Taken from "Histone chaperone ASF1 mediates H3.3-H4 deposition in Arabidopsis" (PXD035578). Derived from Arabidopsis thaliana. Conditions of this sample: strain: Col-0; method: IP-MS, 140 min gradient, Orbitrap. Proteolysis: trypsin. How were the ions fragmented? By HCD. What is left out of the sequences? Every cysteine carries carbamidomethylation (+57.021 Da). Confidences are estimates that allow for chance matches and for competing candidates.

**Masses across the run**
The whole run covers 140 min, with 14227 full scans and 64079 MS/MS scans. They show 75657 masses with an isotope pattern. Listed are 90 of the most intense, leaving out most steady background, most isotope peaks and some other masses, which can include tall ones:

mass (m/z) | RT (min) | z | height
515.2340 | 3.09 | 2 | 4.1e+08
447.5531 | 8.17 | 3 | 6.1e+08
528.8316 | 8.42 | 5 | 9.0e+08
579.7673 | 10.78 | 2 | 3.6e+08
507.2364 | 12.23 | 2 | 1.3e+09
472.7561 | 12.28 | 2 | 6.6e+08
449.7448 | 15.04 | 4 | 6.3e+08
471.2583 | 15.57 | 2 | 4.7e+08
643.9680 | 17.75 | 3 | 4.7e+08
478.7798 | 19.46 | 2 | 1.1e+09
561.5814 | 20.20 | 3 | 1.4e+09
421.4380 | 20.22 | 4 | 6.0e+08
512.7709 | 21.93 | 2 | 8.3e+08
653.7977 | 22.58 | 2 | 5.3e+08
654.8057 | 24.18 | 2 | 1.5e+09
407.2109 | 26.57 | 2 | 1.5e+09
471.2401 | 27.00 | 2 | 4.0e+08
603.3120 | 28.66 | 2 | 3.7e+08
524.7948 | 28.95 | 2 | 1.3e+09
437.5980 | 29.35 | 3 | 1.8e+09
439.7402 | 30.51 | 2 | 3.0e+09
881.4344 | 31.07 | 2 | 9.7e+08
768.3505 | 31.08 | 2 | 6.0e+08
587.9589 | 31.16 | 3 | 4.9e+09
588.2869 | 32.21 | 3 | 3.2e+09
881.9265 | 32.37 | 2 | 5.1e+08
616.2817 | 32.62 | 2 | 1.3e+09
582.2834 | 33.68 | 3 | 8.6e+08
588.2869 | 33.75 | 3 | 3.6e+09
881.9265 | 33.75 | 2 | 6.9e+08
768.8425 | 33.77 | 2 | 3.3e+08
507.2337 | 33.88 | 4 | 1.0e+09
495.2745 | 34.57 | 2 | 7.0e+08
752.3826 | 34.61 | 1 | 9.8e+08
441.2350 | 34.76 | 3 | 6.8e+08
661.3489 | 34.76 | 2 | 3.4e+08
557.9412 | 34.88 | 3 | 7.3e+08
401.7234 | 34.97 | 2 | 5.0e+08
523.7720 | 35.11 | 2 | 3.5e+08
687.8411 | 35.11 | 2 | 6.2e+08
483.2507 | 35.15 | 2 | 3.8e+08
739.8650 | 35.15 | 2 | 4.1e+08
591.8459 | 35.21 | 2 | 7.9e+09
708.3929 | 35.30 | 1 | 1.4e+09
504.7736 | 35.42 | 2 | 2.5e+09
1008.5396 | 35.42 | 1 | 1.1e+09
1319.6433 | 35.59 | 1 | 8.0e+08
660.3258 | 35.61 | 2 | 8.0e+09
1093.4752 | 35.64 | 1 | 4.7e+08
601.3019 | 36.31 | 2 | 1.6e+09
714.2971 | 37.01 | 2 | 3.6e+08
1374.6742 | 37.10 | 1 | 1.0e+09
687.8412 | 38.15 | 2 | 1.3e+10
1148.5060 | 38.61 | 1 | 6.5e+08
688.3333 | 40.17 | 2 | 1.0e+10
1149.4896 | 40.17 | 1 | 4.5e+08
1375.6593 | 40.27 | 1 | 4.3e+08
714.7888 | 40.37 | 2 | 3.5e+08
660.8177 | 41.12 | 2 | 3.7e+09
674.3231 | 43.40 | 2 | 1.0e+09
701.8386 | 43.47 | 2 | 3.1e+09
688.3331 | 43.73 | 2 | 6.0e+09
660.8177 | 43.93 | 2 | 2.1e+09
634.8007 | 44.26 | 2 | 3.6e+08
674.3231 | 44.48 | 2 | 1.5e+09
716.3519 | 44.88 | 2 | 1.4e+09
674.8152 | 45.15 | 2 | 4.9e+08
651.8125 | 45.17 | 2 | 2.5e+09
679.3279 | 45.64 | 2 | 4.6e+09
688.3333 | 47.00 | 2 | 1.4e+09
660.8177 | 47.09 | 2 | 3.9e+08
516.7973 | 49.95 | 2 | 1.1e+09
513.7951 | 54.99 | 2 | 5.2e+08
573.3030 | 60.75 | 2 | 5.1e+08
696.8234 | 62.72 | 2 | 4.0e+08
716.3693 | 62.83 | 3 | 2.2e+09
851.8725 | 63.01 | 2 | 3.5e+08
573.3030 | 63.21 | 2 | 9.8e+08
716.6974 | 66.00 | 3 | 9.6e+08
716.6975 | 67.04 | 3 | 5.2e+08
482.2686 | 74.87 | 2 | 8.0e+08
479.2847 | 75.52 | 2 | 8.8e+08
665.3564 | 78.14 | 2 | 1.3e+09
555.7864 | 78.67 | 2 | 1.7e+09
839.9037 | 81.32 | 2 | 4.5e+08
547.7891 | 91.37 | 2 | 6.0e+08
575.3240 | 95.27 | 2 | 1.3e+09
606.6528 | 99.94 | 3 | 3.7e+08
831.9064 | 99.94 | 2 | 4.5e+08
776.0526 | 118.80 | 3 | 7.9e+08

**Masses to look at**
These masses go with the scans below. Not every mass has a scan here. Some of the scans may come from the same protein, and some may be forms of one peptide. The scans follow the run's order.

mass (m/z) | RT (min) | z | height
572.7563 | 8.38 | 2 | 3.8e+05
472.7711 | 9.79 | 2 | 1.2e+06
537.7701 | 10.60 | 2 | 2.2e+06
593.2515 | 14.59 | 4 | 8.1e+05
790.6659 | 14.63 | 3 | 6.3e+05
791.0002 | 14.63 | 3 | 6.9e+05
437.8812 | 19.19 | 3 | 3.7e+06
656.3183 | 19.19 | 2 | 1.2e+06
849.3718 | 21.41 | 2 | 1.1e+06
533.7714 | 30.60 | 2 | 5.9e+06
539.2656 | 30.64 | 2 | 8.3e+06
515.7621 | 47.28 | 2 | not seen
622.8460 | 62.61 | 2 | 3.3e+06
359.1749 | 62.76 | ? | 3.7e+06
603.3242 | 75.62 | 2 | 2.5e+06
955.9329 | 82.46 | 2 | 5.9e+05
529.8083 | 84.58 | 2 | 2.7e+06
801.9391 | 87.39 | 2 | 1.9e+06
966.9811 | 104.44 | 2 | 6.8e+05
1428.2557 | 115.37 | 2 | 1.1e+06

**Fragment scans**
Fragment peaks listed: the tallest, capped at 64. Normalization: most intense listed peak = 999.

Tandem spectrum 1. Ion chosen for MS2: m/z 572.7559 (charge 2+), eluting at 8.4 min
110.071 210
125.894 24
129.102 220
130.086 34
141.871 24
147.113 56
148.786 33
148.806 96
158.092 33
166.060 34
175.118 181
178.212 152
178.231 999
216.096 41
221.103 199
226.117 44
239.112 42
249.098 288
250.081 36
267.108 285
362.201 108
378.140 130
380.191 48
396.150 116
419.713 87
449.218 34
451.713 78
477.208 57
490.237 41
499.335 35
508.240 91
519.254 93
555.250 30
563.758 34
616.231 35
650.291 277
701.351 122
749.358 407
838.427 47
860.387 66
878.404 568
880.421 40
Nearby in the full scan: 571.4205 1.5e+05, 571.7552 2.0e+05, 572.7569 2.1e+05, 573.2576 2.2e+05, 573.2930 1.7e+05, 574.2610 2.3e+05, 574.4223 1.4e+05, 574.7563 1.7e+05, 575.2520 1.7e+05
Assigned peaks: {"y1 +R": 175.118, "y4 +SQE": 519.254, "y5 +M": 650.291, "y6 +V": 749.358, "y7 +E": 878.404, "y8 2+ +H": 508.240, "b2 +EH": 267.108, "b3 +E": 396.150, "y1-NH3": 158.092, "y7-H2O": 860.387, "b2-H2O": 249.098, "b3-H2O": 378.140, "b4-H2O": 477.208, "a2": 239.112, "prec-H2O 2+": 563.758, "internal SQ": 216.096, "imm(H)": 110.071}
Best candidate: EHEVMSQER
Certainty: almost certain, 99%
Source protein: Trihelix transcription factor GTL1 (GTL1, Q9C882)

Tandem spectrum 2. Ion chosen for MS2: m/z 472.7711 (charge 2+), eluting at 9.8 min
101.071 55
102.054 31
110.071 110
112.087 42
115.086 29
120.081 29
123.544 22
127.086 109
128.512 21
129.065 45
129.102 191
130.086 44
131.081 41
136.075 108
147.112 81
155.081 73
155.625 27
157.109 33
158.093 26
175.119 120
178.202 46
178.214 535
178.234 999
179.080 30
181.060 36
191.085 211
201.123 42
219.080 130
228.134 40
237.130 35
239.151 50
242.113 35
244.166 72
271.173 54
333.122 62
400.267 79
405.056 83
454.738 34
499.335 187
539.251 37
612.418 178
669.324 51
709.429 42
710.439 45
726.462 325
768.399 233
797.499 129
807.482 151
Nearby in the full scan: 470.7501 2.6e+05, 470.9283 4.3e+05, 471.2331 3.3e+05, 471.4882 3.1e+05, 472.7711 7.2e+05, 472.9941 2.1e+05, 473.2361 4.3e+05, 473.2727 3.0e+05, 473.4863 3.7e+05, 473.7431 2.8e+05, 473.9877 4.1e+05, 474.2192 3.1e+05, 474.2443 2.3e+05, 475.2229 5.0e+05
Assigned peaks: {"y1 +K": 147.112, "y2 +P": 244.166, "y3 +R": 400.267, "y4 +V": 499.335, "y5 +I": 612.418, "y6 +N": 726.462, "y7 +A": 797.499, "b2 +M[Oxidation]A": 219.080, "b3 +N": 333.122, "y1-H2O": 129.102, "y1-NH3": 130.086, "y6-NH3": 709.429, "b2-CH4SO": 155.081, "a2": 191.085, "imm(R-NH3)": 112.087}
Best candidate: M[Oxidation]ANIVRPK
Certainty: almost certain, 99%
Source protein: Homeobox-DDT domain protein RLT1 (RLT1, F4HY56)

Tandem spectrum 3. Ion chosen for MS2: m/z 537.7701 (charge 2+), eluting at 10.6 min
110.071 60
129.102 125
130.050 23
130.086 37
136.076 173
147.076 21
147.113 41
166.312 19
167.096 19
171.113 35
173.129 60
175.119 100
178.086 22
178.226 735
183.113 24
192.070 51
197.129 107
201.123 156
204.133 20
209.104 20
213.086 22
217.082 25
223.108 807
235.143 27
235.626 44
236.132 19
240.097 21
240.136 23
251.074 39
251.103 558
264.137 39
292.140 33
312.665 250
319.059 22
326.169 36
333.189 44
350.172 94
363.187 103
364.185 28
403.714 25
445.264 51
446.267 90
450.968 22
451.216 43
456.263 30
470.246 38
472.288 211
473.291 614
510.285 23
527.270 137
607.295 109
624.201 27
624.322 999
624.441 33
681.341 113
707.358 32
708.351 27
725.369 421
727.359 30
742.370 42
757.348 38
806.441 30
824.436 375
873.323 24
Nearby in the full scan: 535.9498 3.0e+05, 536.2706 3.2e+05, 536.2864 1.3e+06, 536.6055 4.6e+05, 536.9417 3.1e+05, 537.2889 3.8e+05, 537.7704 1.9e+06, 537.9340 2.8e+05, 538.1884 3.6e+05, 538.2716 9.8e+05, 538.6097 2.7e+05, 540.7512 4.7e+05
Assigned peaks: {"y1 +R": 175.119, "y3 +AS": 333.189, "y4 +H": 470.246, "y5 +G": 527.270, "y5 2+": 264.137, "y6 +P": 624.322, "y6 2+": 312.665, "y7 +T": 725.369, "y7 2+": 363.187, "y8 +V": 824.436, "b2 +SY": 251.103, "b3 +V": 350.172, "b4 +T": 451.216, "y6-NH3": 607.295, "y7-H2O": 707.358, "y7-NH3": 708.351, "y8-H2O 2+": 403.714, "a2": 223.108, "internal VT-CO": 173.129, "internal VT-H2O": 183.113, "internal VT": 201.123, "internal HA": 209.104, "internal PGH": 292.140, "internal YVT": 364.185, "imm(H)": 110.071, "imm(Y)": 136.076}
Best candidate: SYVTPGHASR
Certainty: almost certain, 99%
Source protein: Homeobox-DDT domain protein RLT1 (RLT1, F4HY56)

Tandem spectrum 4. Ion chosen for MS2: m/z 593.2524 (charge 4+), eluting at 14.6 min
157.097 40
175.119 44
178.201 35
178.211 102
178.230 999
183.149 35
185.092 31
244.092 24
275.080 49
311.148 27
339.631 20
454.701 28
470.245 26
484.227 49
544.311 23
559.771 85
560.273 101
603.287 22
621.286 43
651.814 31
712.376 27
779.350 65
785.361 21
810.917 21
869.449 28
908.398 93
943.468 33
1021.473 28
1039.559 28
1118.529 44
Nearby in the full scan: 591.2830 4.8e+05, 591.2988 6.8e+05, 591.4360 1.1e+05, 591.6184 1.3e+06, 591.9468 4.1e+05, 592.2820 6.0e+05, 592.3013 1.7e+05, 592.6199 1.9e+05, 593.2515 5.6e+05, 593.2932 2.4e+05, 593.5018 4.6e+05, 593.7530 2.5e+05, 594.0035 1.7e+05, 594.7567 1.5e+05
Assigned peaks: {"y1 +R": 175.119, "y4 +HGD": 484.227, "y5 +H": 621.286, "y5 2+": 311.148, "y7 +SA": 779.350, "y8 +E": 908.398, "y8 2+": 454.701, "y9 +I": 1021.473, "y10 +P": 1118.529, "y10 2+": 559.771, "y11 2+ +S": 603.287, "y12 2+ +P": 651.814, "b2 +NC": 275.080, "y10 2+ isotope": 560.273}
Best candidate: NCSTSQQDM[Oxidation]PSPIESAHHGDR
Certainty: almost certain, 99%
Source protein: Homeobox-DDT domain protein RLT1 (RLT1, F4HY56)

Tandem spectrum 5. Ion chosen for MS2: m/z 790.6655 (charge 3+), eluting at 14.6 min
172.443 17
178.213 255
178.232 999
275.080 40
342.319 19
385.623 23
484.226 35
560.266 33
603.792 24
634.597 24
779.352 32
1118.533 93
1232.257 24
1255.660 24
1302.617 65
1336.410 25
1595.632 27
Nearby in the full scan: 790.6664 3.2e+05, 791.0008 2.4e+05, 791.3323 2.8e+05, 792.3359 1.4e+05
The same neutral mass as scan 4, in a different charge state and at about the same time. The peaks in common include scan 4's b2, y4, y7 and y10.
Assigned peaks: {"y4": 484.226, "y7 +SAH": 779.352, "y10 +PIE": 1118.533, "y12 +PS": 1302.617, "b2 +NC": 275.080}
Best candidate: NCSTSQQDM[Oxidation]PSPIESAHHGDR
Certainty: highly likely, 90%
Source protein: Homeobox-DDT domain protein RLT1 (RLT1, F4HY56)

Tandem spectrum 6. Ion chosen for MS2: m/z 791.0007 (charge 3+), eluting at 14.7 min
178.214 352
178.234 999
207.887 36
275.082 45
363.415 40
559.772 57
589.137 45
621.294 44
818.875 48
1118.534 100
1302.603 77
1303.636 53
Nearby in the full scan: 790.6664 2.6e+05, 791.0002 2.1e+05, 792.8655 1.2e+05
Assigned peaks: {"y5": 621.294, "y10": 1118.534, "y10 2+": 559.772, "y12 +PS": 1302.603, "b2 +NC": 275.082}
Best candidate: NCSTSQQDM[Oxidation]PSPIESAHHGDR isolated at M+1
Certainty: about even, 60%
Competing matches: anything else (about even, 40%)
Source protein: Homeobox-DDT domain protein RLT1 (RLT1, F4HY56), if the peptide is right

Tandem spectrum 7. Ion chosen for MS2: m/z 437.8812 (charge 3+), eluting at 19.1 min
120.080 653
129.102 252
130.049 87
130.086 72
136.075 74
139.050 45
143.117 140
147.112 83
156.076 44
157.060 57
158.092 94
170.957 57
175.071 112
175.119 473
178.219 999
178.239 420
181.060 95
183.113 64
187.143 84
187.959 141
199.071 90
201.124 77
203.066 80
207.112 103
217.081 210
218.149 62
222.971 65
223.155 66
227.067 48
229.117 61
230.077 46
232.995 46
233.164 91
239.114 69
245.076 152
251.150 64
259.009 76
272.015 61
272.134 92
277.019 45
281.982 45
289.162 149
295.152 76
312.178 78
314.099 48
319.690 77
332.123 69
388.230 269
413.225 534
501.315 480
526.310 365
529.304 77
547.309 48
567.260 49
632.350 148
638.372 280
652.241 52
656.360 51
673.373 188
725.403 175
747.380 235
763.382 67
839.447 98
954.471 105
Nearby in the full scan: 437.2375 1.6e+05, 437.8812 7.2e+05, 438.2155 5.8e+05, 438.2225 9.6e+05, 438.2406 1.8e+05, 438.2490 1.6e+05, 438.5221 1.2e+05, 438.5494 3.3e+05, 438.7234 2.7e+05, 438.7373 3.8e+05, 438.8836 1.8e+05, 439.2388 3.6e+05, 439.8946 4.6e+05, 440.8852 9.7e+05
Assigned peaks: {"y1 +R": 175.119, "y2 +N": 289.162, "y3 +V": 388.230, "y4 +L": 501.315, "y5 +H": 638.372, "y5 2+": 319.690, "y6 +S": 725.403, "y7 +N": 839.447, "y8 +D": 954.471, "b2 +ID": 229.117, "y1-NH3": 158.092, "y2-NH3": 272.134, "a2": 201.124}
Best candidate: IDEDNSHLVNR
Certainty: almost certain, 99%
Source protein: Homeobox-DDT domain protein RLT1 (RLT1, F4HY56)

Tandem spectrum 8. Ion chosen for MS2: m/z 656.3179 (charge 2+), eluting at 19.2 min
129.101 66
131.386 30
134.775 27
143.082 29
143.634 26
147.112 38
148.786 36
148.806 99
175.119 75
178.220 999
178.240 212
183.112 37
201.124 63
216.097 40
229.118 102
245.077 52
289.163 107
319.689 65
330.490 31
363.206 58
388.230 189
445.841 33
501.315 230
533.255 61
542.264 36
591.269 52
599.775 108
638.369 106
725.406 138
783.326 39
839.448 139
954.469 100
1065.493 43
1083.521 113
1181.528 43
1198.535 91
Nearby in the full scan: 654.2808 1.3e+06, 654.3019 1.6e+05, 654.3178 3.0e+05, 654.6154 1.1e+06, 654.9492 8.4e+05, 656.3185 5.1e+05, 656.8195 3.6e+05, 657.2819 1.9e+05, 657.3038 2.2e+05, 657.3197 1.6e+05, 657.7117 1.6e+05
The same neutral mass as scan 7, at another charge and at about the same time. The peaks in common include that scan's y2, y3, y4, y5, y5 2+, y6, y7 and y8.
Assigned peaks: {"y1 +R": 175.119, "y2 +N": 289.163, "y3 +V": 388.230, "y4 +L": 501.315, "y5 +H": 638.369, "y5 2+": 319.689, "y6 +S": 725.406, "y6 2+": 363.206, "y7 +N": 839.448, "y8 +D": 954.469, "y9 +E": 1083.521, "y9 2+": 542.264, "y10 +D": 1198.535, "y10 2+": 599.775, "b2 +ID": 229.118, "y9-H2O": 1065.493, "y9-H2O 2+": 533.255, "y10-NH3": 1181.528, "y10-NH3 2+": 591.269, "a2": 201.124, "internal DE": 245.077}
Best candidate: IDEDNSHLVNR
Certainty: almost certain, 99%
Source protein: Homeobox-DDT domain protein RLT1 (RLT1, F4HY56)

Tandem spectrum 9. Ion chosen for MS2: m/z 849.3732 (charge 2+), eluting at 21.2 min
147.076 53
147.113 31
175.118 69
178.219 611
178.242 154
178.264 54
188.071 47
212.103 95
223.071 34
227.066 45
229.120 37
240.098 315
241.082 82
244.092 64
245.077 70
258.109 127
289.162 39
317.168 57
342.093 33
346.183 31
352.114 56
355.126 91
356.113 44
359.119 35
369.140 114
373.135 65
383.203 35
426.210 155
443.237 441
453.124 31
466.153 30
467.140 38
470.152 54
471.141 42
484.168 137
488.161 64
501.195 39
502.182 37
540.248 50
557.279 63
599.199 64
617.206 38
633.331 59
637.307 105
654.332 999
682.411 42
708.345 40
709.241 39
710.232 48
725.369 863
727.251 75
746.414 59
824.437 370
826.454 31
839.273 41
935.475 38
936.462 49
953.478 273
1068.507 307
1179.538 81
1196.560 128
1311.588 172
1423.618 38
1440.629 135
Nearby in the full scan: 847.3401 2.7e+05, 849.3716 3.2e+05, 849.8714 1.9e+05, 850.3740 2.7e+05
Assigned peaks: {"y1 +R": 175.118, "y2 +N": 289.162, "y3 +G": 346.183, "y4 +P": 443.237, "y5 +N": 557.279, "y6 +P": 654.332, "y7 +A": 725.369, "y8 +V": 824.437, "y9 +E": 953.478, "y10 +D": 1068.507, "y11 +Q": 1196.560, "y12 +D": 1311.588, "y13 +E": 1440.629, "b2 +EQ": 258.109, "b4 +ED": 502.182, "y4-NH3": 426.210, "y5-NH3": 540.248, "y6-NH3": 637.307, "y7-NH3": 708.345, "y9-H2O": 935.475, "y11-NH3": 1179.538, "y13-NH3": 1423.618, "b2-H2O": 240.098, "b2-NH3": 241.082, "b3-H2O": 369.140, "b4-H2O": 484.168, "b6-H2O": 727.251, "internal PN": 212.103, "internal ED-H2O": 227.066, "internal EV": 229.120, "internal DQ": 244.092, "internal ED": 245.077, "internal QED-H2O": 355.126, "internal DQD": 359.119, "internal QED": 373.135, "internal EDQD": 488.161, "internal QEDQ": 501.195}
Best candidate: EQEDQDEVAPNPGNR
Certainty: almost certain, 99%
Source protein: Homeobox-DDT domain protein RLT1 (RLT1, F4HY56)

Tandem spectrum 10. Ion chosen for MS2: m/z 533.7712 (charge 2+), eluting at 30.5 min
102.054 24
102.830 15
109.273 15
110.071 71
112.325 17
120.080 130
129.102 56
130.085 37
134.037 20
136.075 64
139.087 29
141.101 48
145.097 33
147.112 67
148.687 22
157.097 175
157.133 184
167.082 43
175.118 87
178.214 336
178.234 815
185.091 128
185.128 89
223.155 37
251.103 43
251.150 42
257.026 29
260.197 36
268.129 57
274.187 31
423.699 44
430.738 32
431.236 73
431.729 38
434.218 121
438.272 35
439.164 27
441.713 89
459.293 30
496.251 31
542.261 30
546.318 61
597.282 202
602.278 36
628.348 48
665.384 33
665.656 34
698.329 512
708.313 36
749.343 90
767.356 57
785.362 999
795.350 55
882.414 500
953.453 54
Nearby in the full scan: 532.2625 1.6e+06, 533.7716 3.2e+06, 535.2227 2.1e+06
Assigned peaks: {"y1 +R": 175.118, "y2 +V": 274.187, "y3 +C": 434.218, "y4 +Y": 597.282, "y5 +T": 698.329, "y6 +S": 785.362, "y7 +P": 882.414, "y7 2+": 441.713, "y8 +A": 953.453, "b2 +IA": 185.128, "y6-H2O": 767.356, "a2": 157.133, "internal PS-CO": 157.097, "internal PS-H2O": 167.082, "internal PS": 185.091, "imm(Y)": 136.075}
Best candidate: IAPSTYCVR
Certainty: almost certain, 99%
Source protein: Homeobox-DDT domain protein RLT1 (RLT1, F4HY56)

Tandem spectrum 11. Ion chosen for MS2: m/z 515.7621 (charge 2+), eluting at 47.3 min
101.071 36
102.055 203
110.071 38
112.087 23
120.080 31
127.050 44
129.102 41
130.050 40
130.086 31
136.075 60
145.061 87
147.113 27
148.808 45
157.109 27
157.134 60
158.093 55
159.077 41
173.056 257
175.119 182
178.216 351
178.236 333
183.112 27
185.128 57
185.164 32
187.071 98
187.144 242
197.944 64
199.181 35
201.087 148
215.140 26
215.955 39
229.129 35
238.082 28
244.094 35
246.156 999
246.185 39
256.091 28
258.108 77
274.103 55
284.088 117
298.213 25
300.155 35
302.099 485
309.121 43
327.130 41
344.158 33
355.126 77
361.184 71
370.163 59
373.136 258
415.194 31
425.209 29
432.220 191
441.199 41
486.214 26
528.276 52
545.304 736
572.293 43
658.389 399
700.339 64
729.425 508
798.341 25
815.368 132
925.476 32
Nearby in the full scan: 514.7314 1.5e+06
Assigned peaks: {"y1 +R": 175.119, "y2 +A": 246.156, "y3 +D": 361.184, "y4 +A": 432.220, "y5 +L": 545.304, "y6 +I": 658.389, "y7 +A": 729.425, "b2 +DG": 173.056, "b3 +E": 302.099, "b4 +A": 373.136, "y1-H2O": 157.109, "y1-NH3": 158.093, "y2-NH3": 229.129, "y3-NH3": 344.158, "y4-NH3": 415.194, "y5-NH3": 528.276, "b3-H2O": 284.088, "b4-H2O": 355.126, "a2": 145.061, "a3": 274.103, "internal AI-CO": 157.134, "internal GE-CO": 159.077, "internal AI": 185.128, "internal GE": 187.071, "internal EA": 201.087, "internal GEA": 258.108, "internal AIL": 298.213, "internal LAD": 300.155, "imm(E)": 102.055, "imm(R-NH3)": 112.087}
Best candidate: DGEAILADAR
Certainty: almost certain, 99%
Source protein: Homeobox-DDT domain protein RLT1 (RLT1, F4HY56)

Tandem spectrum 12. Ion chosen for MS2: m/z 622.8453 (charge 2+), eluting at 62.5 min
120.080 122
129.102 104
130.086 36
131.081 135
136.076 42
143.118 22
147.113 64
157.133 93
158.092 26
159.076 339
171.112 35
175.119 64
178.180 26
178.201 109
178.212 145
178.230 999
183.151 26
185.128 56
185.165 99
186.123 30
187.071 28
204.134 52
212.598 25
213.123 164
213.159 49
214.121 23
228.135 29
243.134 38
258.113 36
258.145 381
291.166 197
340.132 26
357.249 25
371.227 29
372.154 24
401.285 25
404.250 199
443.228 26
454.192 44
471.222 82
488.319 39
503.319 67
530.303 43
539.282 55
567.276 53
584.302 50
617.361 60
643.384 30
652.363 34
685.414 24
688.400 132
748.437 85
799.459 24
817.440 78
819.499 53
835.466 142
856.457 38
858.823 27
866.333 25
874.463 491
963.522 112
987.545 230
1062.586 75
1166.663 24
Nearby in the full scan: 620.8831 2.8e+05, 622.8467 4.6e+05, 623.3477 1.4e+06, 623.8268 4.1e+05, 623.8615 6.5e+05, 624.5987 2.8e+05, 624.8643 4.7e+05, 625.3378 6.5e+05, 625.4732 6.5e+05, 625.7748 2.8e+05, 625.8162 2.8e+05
Assigned peaks: {"y1 +K": 147.113, "y2 +G": 204.134, "y3 +S": 291.166, "y4 +L": 404.250, "y5 +V": 503.319, "y6 +N": 617.361, "y7 +A": 688.400, "y8 +E": 817.440, "y9 +G": 874.463, "y10 +L": 987.545, "b2 +SA": 159.076, "b3 +V": 258.145, "b4 +L": 371.227, "y1-H2O": 129.102, "y1-NH3": 130.086, "y2-H2O": 186.123, "y9-H2O": 856.457, "b6-H2O": 539.282, "a2": 131.081, "internal AV-CO": 143.118, "internal AV": 171.112, "internal VL-CO": 185.165, "internal GE": 187.071, "internal VL": 213.159, "internal NV": 214.121}
Best candidate: SAVLGEANVLSGK
Certainty: almost certain, 99%
Source protein: Homeobox-DDT domain protein RLT1 (RLT1, F4HY56)

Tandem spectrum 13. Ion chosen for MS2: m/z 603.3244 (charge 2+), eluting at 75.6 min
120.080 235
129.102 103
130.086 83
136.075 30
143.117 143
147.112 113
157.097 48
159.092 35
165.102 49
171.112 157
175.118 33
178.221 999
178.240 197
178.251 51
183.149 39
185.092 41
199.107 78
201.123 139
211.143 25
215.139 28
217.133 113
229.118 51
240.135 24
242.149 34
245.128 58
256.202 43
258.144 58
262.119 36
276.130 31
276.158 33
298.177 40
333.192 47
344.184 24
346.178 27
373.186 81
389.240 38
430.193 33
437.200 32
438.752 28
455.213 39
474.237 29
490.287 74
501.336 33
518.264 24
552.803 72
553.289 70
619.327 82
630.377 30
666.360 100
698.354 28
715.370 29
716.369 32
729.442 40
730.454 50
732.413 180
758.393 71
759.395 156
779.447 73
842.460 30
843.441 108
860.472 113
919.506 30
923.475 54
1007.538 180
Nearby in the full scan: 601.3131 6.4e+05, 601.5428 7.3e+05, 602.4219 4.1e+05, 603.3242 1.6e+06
Assigned peaks: {"y1 +K": 147.112, "y2 +E": 276.158, "y3 +L": 389.240, "y4 +T": 490.287, "y5 +E": 619.327, "y6 +L": 732.413, "y7 +Q": 860.472, "y8 +F": 1007.538, "y9 2+ +P": 552.803, "b2 +TP": 199.107, "b3 +F": 346.178, "b4 +Q": 474.237, "b6 +LE": 716.369, "y1-H2O": 129.102, "y1-NH3": 130.086, "y2-H2O": 258.144, "y7-H2O": 842.460, "y7-NH3": 843.441, "b6-H2O": 698.354, "a2": 171.112, "internal LET": 344.184, "internal PFQ": 373.186, "internal FQLE": 518.264, "imm(F)": 120.080}
Best candidate: TPFQLETLEK
Certainty: almost certain, 99%
Source protein: Homeobox-DDT domain protein RLT1 (RLT1, F4HY56)

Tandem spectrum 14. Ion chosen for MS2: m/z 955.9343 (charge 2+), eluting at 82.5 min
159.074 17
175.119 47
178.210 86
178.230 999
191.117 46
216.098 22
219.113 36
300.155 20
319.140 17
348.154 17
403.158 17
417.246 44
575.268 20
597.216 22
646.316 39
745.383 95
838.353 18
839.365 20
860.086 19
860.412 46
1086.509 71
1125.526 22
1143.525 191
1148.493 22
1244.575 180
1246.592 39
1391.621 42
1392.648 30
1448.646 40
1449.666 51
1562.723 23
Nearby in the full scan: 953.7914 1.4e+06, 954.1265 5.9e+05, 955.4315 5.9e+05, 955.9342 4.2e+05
Assigned peaks: {"y1 +R": 175.119, "y3 +LE": 417.246, "y5 +ND": 646.316, "y6 +V": 745.383, "y7 +D": 860.412, "y9 +PE": 1086.509, "y10 +G": 1143.525, "y11 +T": 1244.575, "y13 +GF": 1448.646, "y14 +N": 1562.723, "b2 +AF": 219.113, "b3 +E": 348.154, "y10-H2O": 1125.526, "a2": 191.117, "internal NGF": 319.140}
Best candidate: AFENGFTGPEDVNDLER isolated at M+1
Certainty: almost certain, 99%
Source protein: Homeobox-DDT domain protein RLT1 (RLT1, F4HY56)

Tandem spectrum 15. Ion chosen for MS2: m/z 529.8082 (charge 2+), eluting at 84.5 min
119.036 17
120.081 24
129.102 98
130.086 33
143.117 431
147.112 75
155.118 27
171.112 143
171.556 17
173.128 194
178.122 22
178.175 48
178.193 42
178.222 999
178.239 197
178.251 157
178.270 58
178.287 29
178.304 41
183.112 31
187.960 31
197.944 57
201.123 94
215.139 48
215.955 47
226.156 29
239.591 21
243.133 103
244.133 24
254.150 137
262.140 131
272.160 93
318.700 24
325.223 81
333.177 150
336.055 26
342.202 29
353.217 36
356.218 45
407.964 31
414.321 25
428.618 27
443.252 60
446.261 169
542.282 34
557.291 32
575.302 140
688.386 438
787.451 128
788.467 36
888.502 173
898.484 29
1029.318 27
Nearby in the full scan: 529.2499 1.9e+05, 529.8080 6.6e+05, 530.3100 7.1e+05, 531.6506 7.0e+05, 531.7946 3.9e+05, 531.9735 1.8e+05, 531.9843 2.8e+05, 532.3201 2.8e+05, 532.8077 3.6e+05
Assigned peaks: {"y1 +K": 147.112, "y2 +D": 262.140, "y3 +A": 333.177, "y4 +L": 446.261, "y5 +E": 575.302, "y6 +L": 688.386, "y7 +V": 787.451, "y8 +T": 888.502, "b2 +GL": 171.112, "b3 +T": 272.160, "y1-H2O": 129.102, "y1-NH3": 130.086, "y5-H2O": 557.291, "b3-H2O": 254.150, "b4-H2O": 353.217, "a2": 143.117, "internal TV-CO": 173.128, "internal TV-H2O": 183.112, "internal TV": 201.123, "internal LT": 215.139, "internal LE": 243.133, "internal VLE": 342.202, "internal LEL": 356.218, "internal TVLE": 443.252}
Best candidate: GLTVLELADK
Certainty: almost certain, 99%
Source protein: Homeobox-DDT domain protein RLT1 (RLT1, F4HY56)

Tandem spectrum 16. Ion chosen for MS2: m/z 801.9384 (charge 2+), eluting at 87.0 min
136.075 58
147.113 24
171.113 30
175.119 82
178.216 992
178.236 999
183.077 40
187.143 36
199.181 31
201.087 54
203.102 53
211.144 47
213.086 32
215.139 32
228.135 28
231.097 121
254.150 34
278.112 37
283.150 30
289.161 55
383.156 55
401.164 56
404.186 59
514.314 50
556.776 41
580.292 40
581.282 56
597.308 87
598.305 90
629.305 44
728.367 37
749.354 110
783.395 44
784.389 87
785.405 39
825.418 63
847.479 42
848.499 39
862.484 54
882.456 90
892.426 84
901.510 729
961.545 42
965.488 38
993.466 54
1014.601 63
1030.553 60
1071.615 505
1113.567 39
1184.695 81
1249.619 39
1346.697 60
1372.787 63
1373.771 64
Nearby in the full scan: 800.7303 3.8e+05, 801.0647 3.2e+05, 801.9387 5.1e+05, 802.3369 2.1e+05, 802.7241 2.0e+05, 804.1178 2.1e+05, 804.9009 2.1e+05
Assigned peaks: {"y1 +R": 175.119, "y8": 901.510, "y9 +L": 1014.601, "y10 +G": 1071.615, "y11 +I": 1184.695, "y13 +ST": 1372.787, "b2 +TE": 231.097, "b2-H2O": 213.086, "b4-H2O": 401.164, "a2": 203.102}
Best candidate: TESTIGLPIIQSSTR
Certainty: highly likely, 90%
Source protein: Homeobox-DDT domain protein RLT1 (RLT1, F4HY56)

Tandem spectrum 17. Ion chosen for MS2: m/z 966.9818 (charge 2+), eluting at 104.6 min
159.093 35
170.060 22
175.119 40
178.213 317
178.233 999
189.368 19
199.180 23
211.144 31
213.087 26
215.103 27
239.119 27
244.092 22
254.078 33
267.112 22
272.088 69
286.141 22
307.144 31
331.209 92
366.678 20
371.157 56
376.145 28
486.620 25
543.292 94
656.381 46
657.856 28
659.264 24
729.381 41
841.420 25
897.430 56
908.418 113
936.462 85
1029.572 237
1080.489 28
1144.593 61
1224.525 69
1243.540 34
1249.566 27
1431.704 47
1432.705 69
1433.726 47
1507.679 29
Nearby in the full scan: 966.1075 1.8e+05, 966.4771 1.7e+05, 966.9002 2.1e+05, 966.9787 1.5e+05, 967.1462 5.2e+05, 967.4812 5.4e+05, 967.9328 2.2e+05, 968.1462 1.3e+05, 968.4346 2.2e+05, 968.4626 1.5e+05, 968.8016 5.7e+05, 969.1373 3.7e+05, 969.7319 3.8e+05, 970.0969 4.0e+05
Assigned peaks: {"y1 +R": 175.119, "y3 +GV": 331.209, "y5 +PD": 543.292, "y6 +L": 656.381, "y9 +PYL": 1029.572, "y10 +D": 1144.593, "y13 +GTE": 1431.704, "b3-H2O": 272.088, "b4-H2O": 371.157, "y13 isotope": 1432.705}
Best candidate: DSSVLGTEDPYLLPDGVR
Certainty: highly likely, 90%
Source protein: Homeobox-DDT domain protein RLT1 (RLT1, F4HY56)

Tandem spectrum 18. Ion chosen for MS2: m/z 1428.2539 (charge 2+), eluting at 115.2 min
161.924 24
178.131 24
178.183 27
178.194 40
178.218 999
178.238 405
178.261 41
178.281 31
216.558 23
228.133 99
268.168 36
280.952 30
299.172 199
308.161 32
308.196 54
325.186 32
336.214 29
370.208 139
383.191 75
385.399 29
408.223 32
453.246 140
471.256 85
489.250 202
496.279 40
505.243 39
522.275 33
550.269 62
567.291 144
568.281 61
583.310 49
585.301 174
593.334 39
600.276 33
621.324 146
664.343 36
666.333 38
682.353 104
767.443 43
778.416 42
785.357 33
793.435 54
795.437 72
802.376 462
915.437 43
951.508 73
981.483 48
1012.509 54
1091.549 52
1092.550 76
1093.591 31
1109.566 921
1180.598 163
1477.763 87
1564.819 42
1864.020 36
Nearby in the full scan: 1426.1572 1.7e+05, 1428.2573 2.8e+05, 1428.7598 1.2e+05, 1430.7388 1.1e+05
Assigned peaks: -
Best candidate: unassigned

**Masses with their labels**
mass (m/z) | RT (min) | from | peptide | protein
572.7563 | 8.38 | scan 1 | EHEVMSQER | GTL1
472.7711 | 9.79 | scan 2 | M[Oxidation]ANIVRPK | RLT1
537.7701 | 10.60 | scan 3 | SYVTPGHASR | RLT1
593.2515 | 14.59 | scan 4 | NCSTSQQDM[Oxidation]PSPIESAHHGDR | RLT1
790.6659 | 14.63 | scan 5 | NCSTSQQDM[Oxidation]PSPIESAHHGDR | RLT1
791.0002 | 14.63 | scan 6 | NCSTSQQDM[Oxidation]PSPIESAHHGDR isolated at M+1 (uncertain) | RLT1, if the peptide is right
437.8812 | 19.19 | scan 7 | IDEDNSHLVNR | RLT1
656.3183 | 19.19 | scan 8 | IDEDNSHLVNR | RLT1
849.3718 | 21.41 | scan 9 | EQEDQDEVAPNPGNR | RLT1
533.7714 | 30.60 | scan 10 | IAPSTYCVR | RLT1
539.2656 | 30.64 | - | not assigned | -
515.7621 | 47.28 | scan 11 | DGEAILADAR | RLT1
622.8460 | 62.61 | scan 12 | SAVLGEANVLSGK | RLT1
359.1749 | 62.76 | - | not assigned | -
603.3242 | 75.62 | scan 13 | TPFQLETLEK | RLT1
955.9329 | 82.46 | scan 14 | AFENGFTGPEDVNDLER isolated at M+1 | RLT1
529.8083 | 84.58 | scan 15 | GLTVLELADK | RLT1
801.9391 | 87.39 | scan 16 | TESTIGLPIIQSSTR | RLT1
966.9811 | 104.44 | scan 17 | DSSVLGTEDPYLLPDGVR | RLT1
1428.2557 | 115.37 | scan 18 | not assigned | -

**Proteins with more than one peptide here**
- Scans 2, 3, 4, 5, 7, 8, 9, 10, 11, 12, 13, 14, 15, 16 and 17: 13 peptides of Homeobox-DDT domain protein RLT1 (RLT1, F4HY56). These scans cover residues 47-56, 301-331, 337-354, 748-757, 790-798, 807-816, 821-837, 863-875, 1015-1029, 1464-1478 and 1544-1562 of its 1705 residues. Scan 6 may belong here too.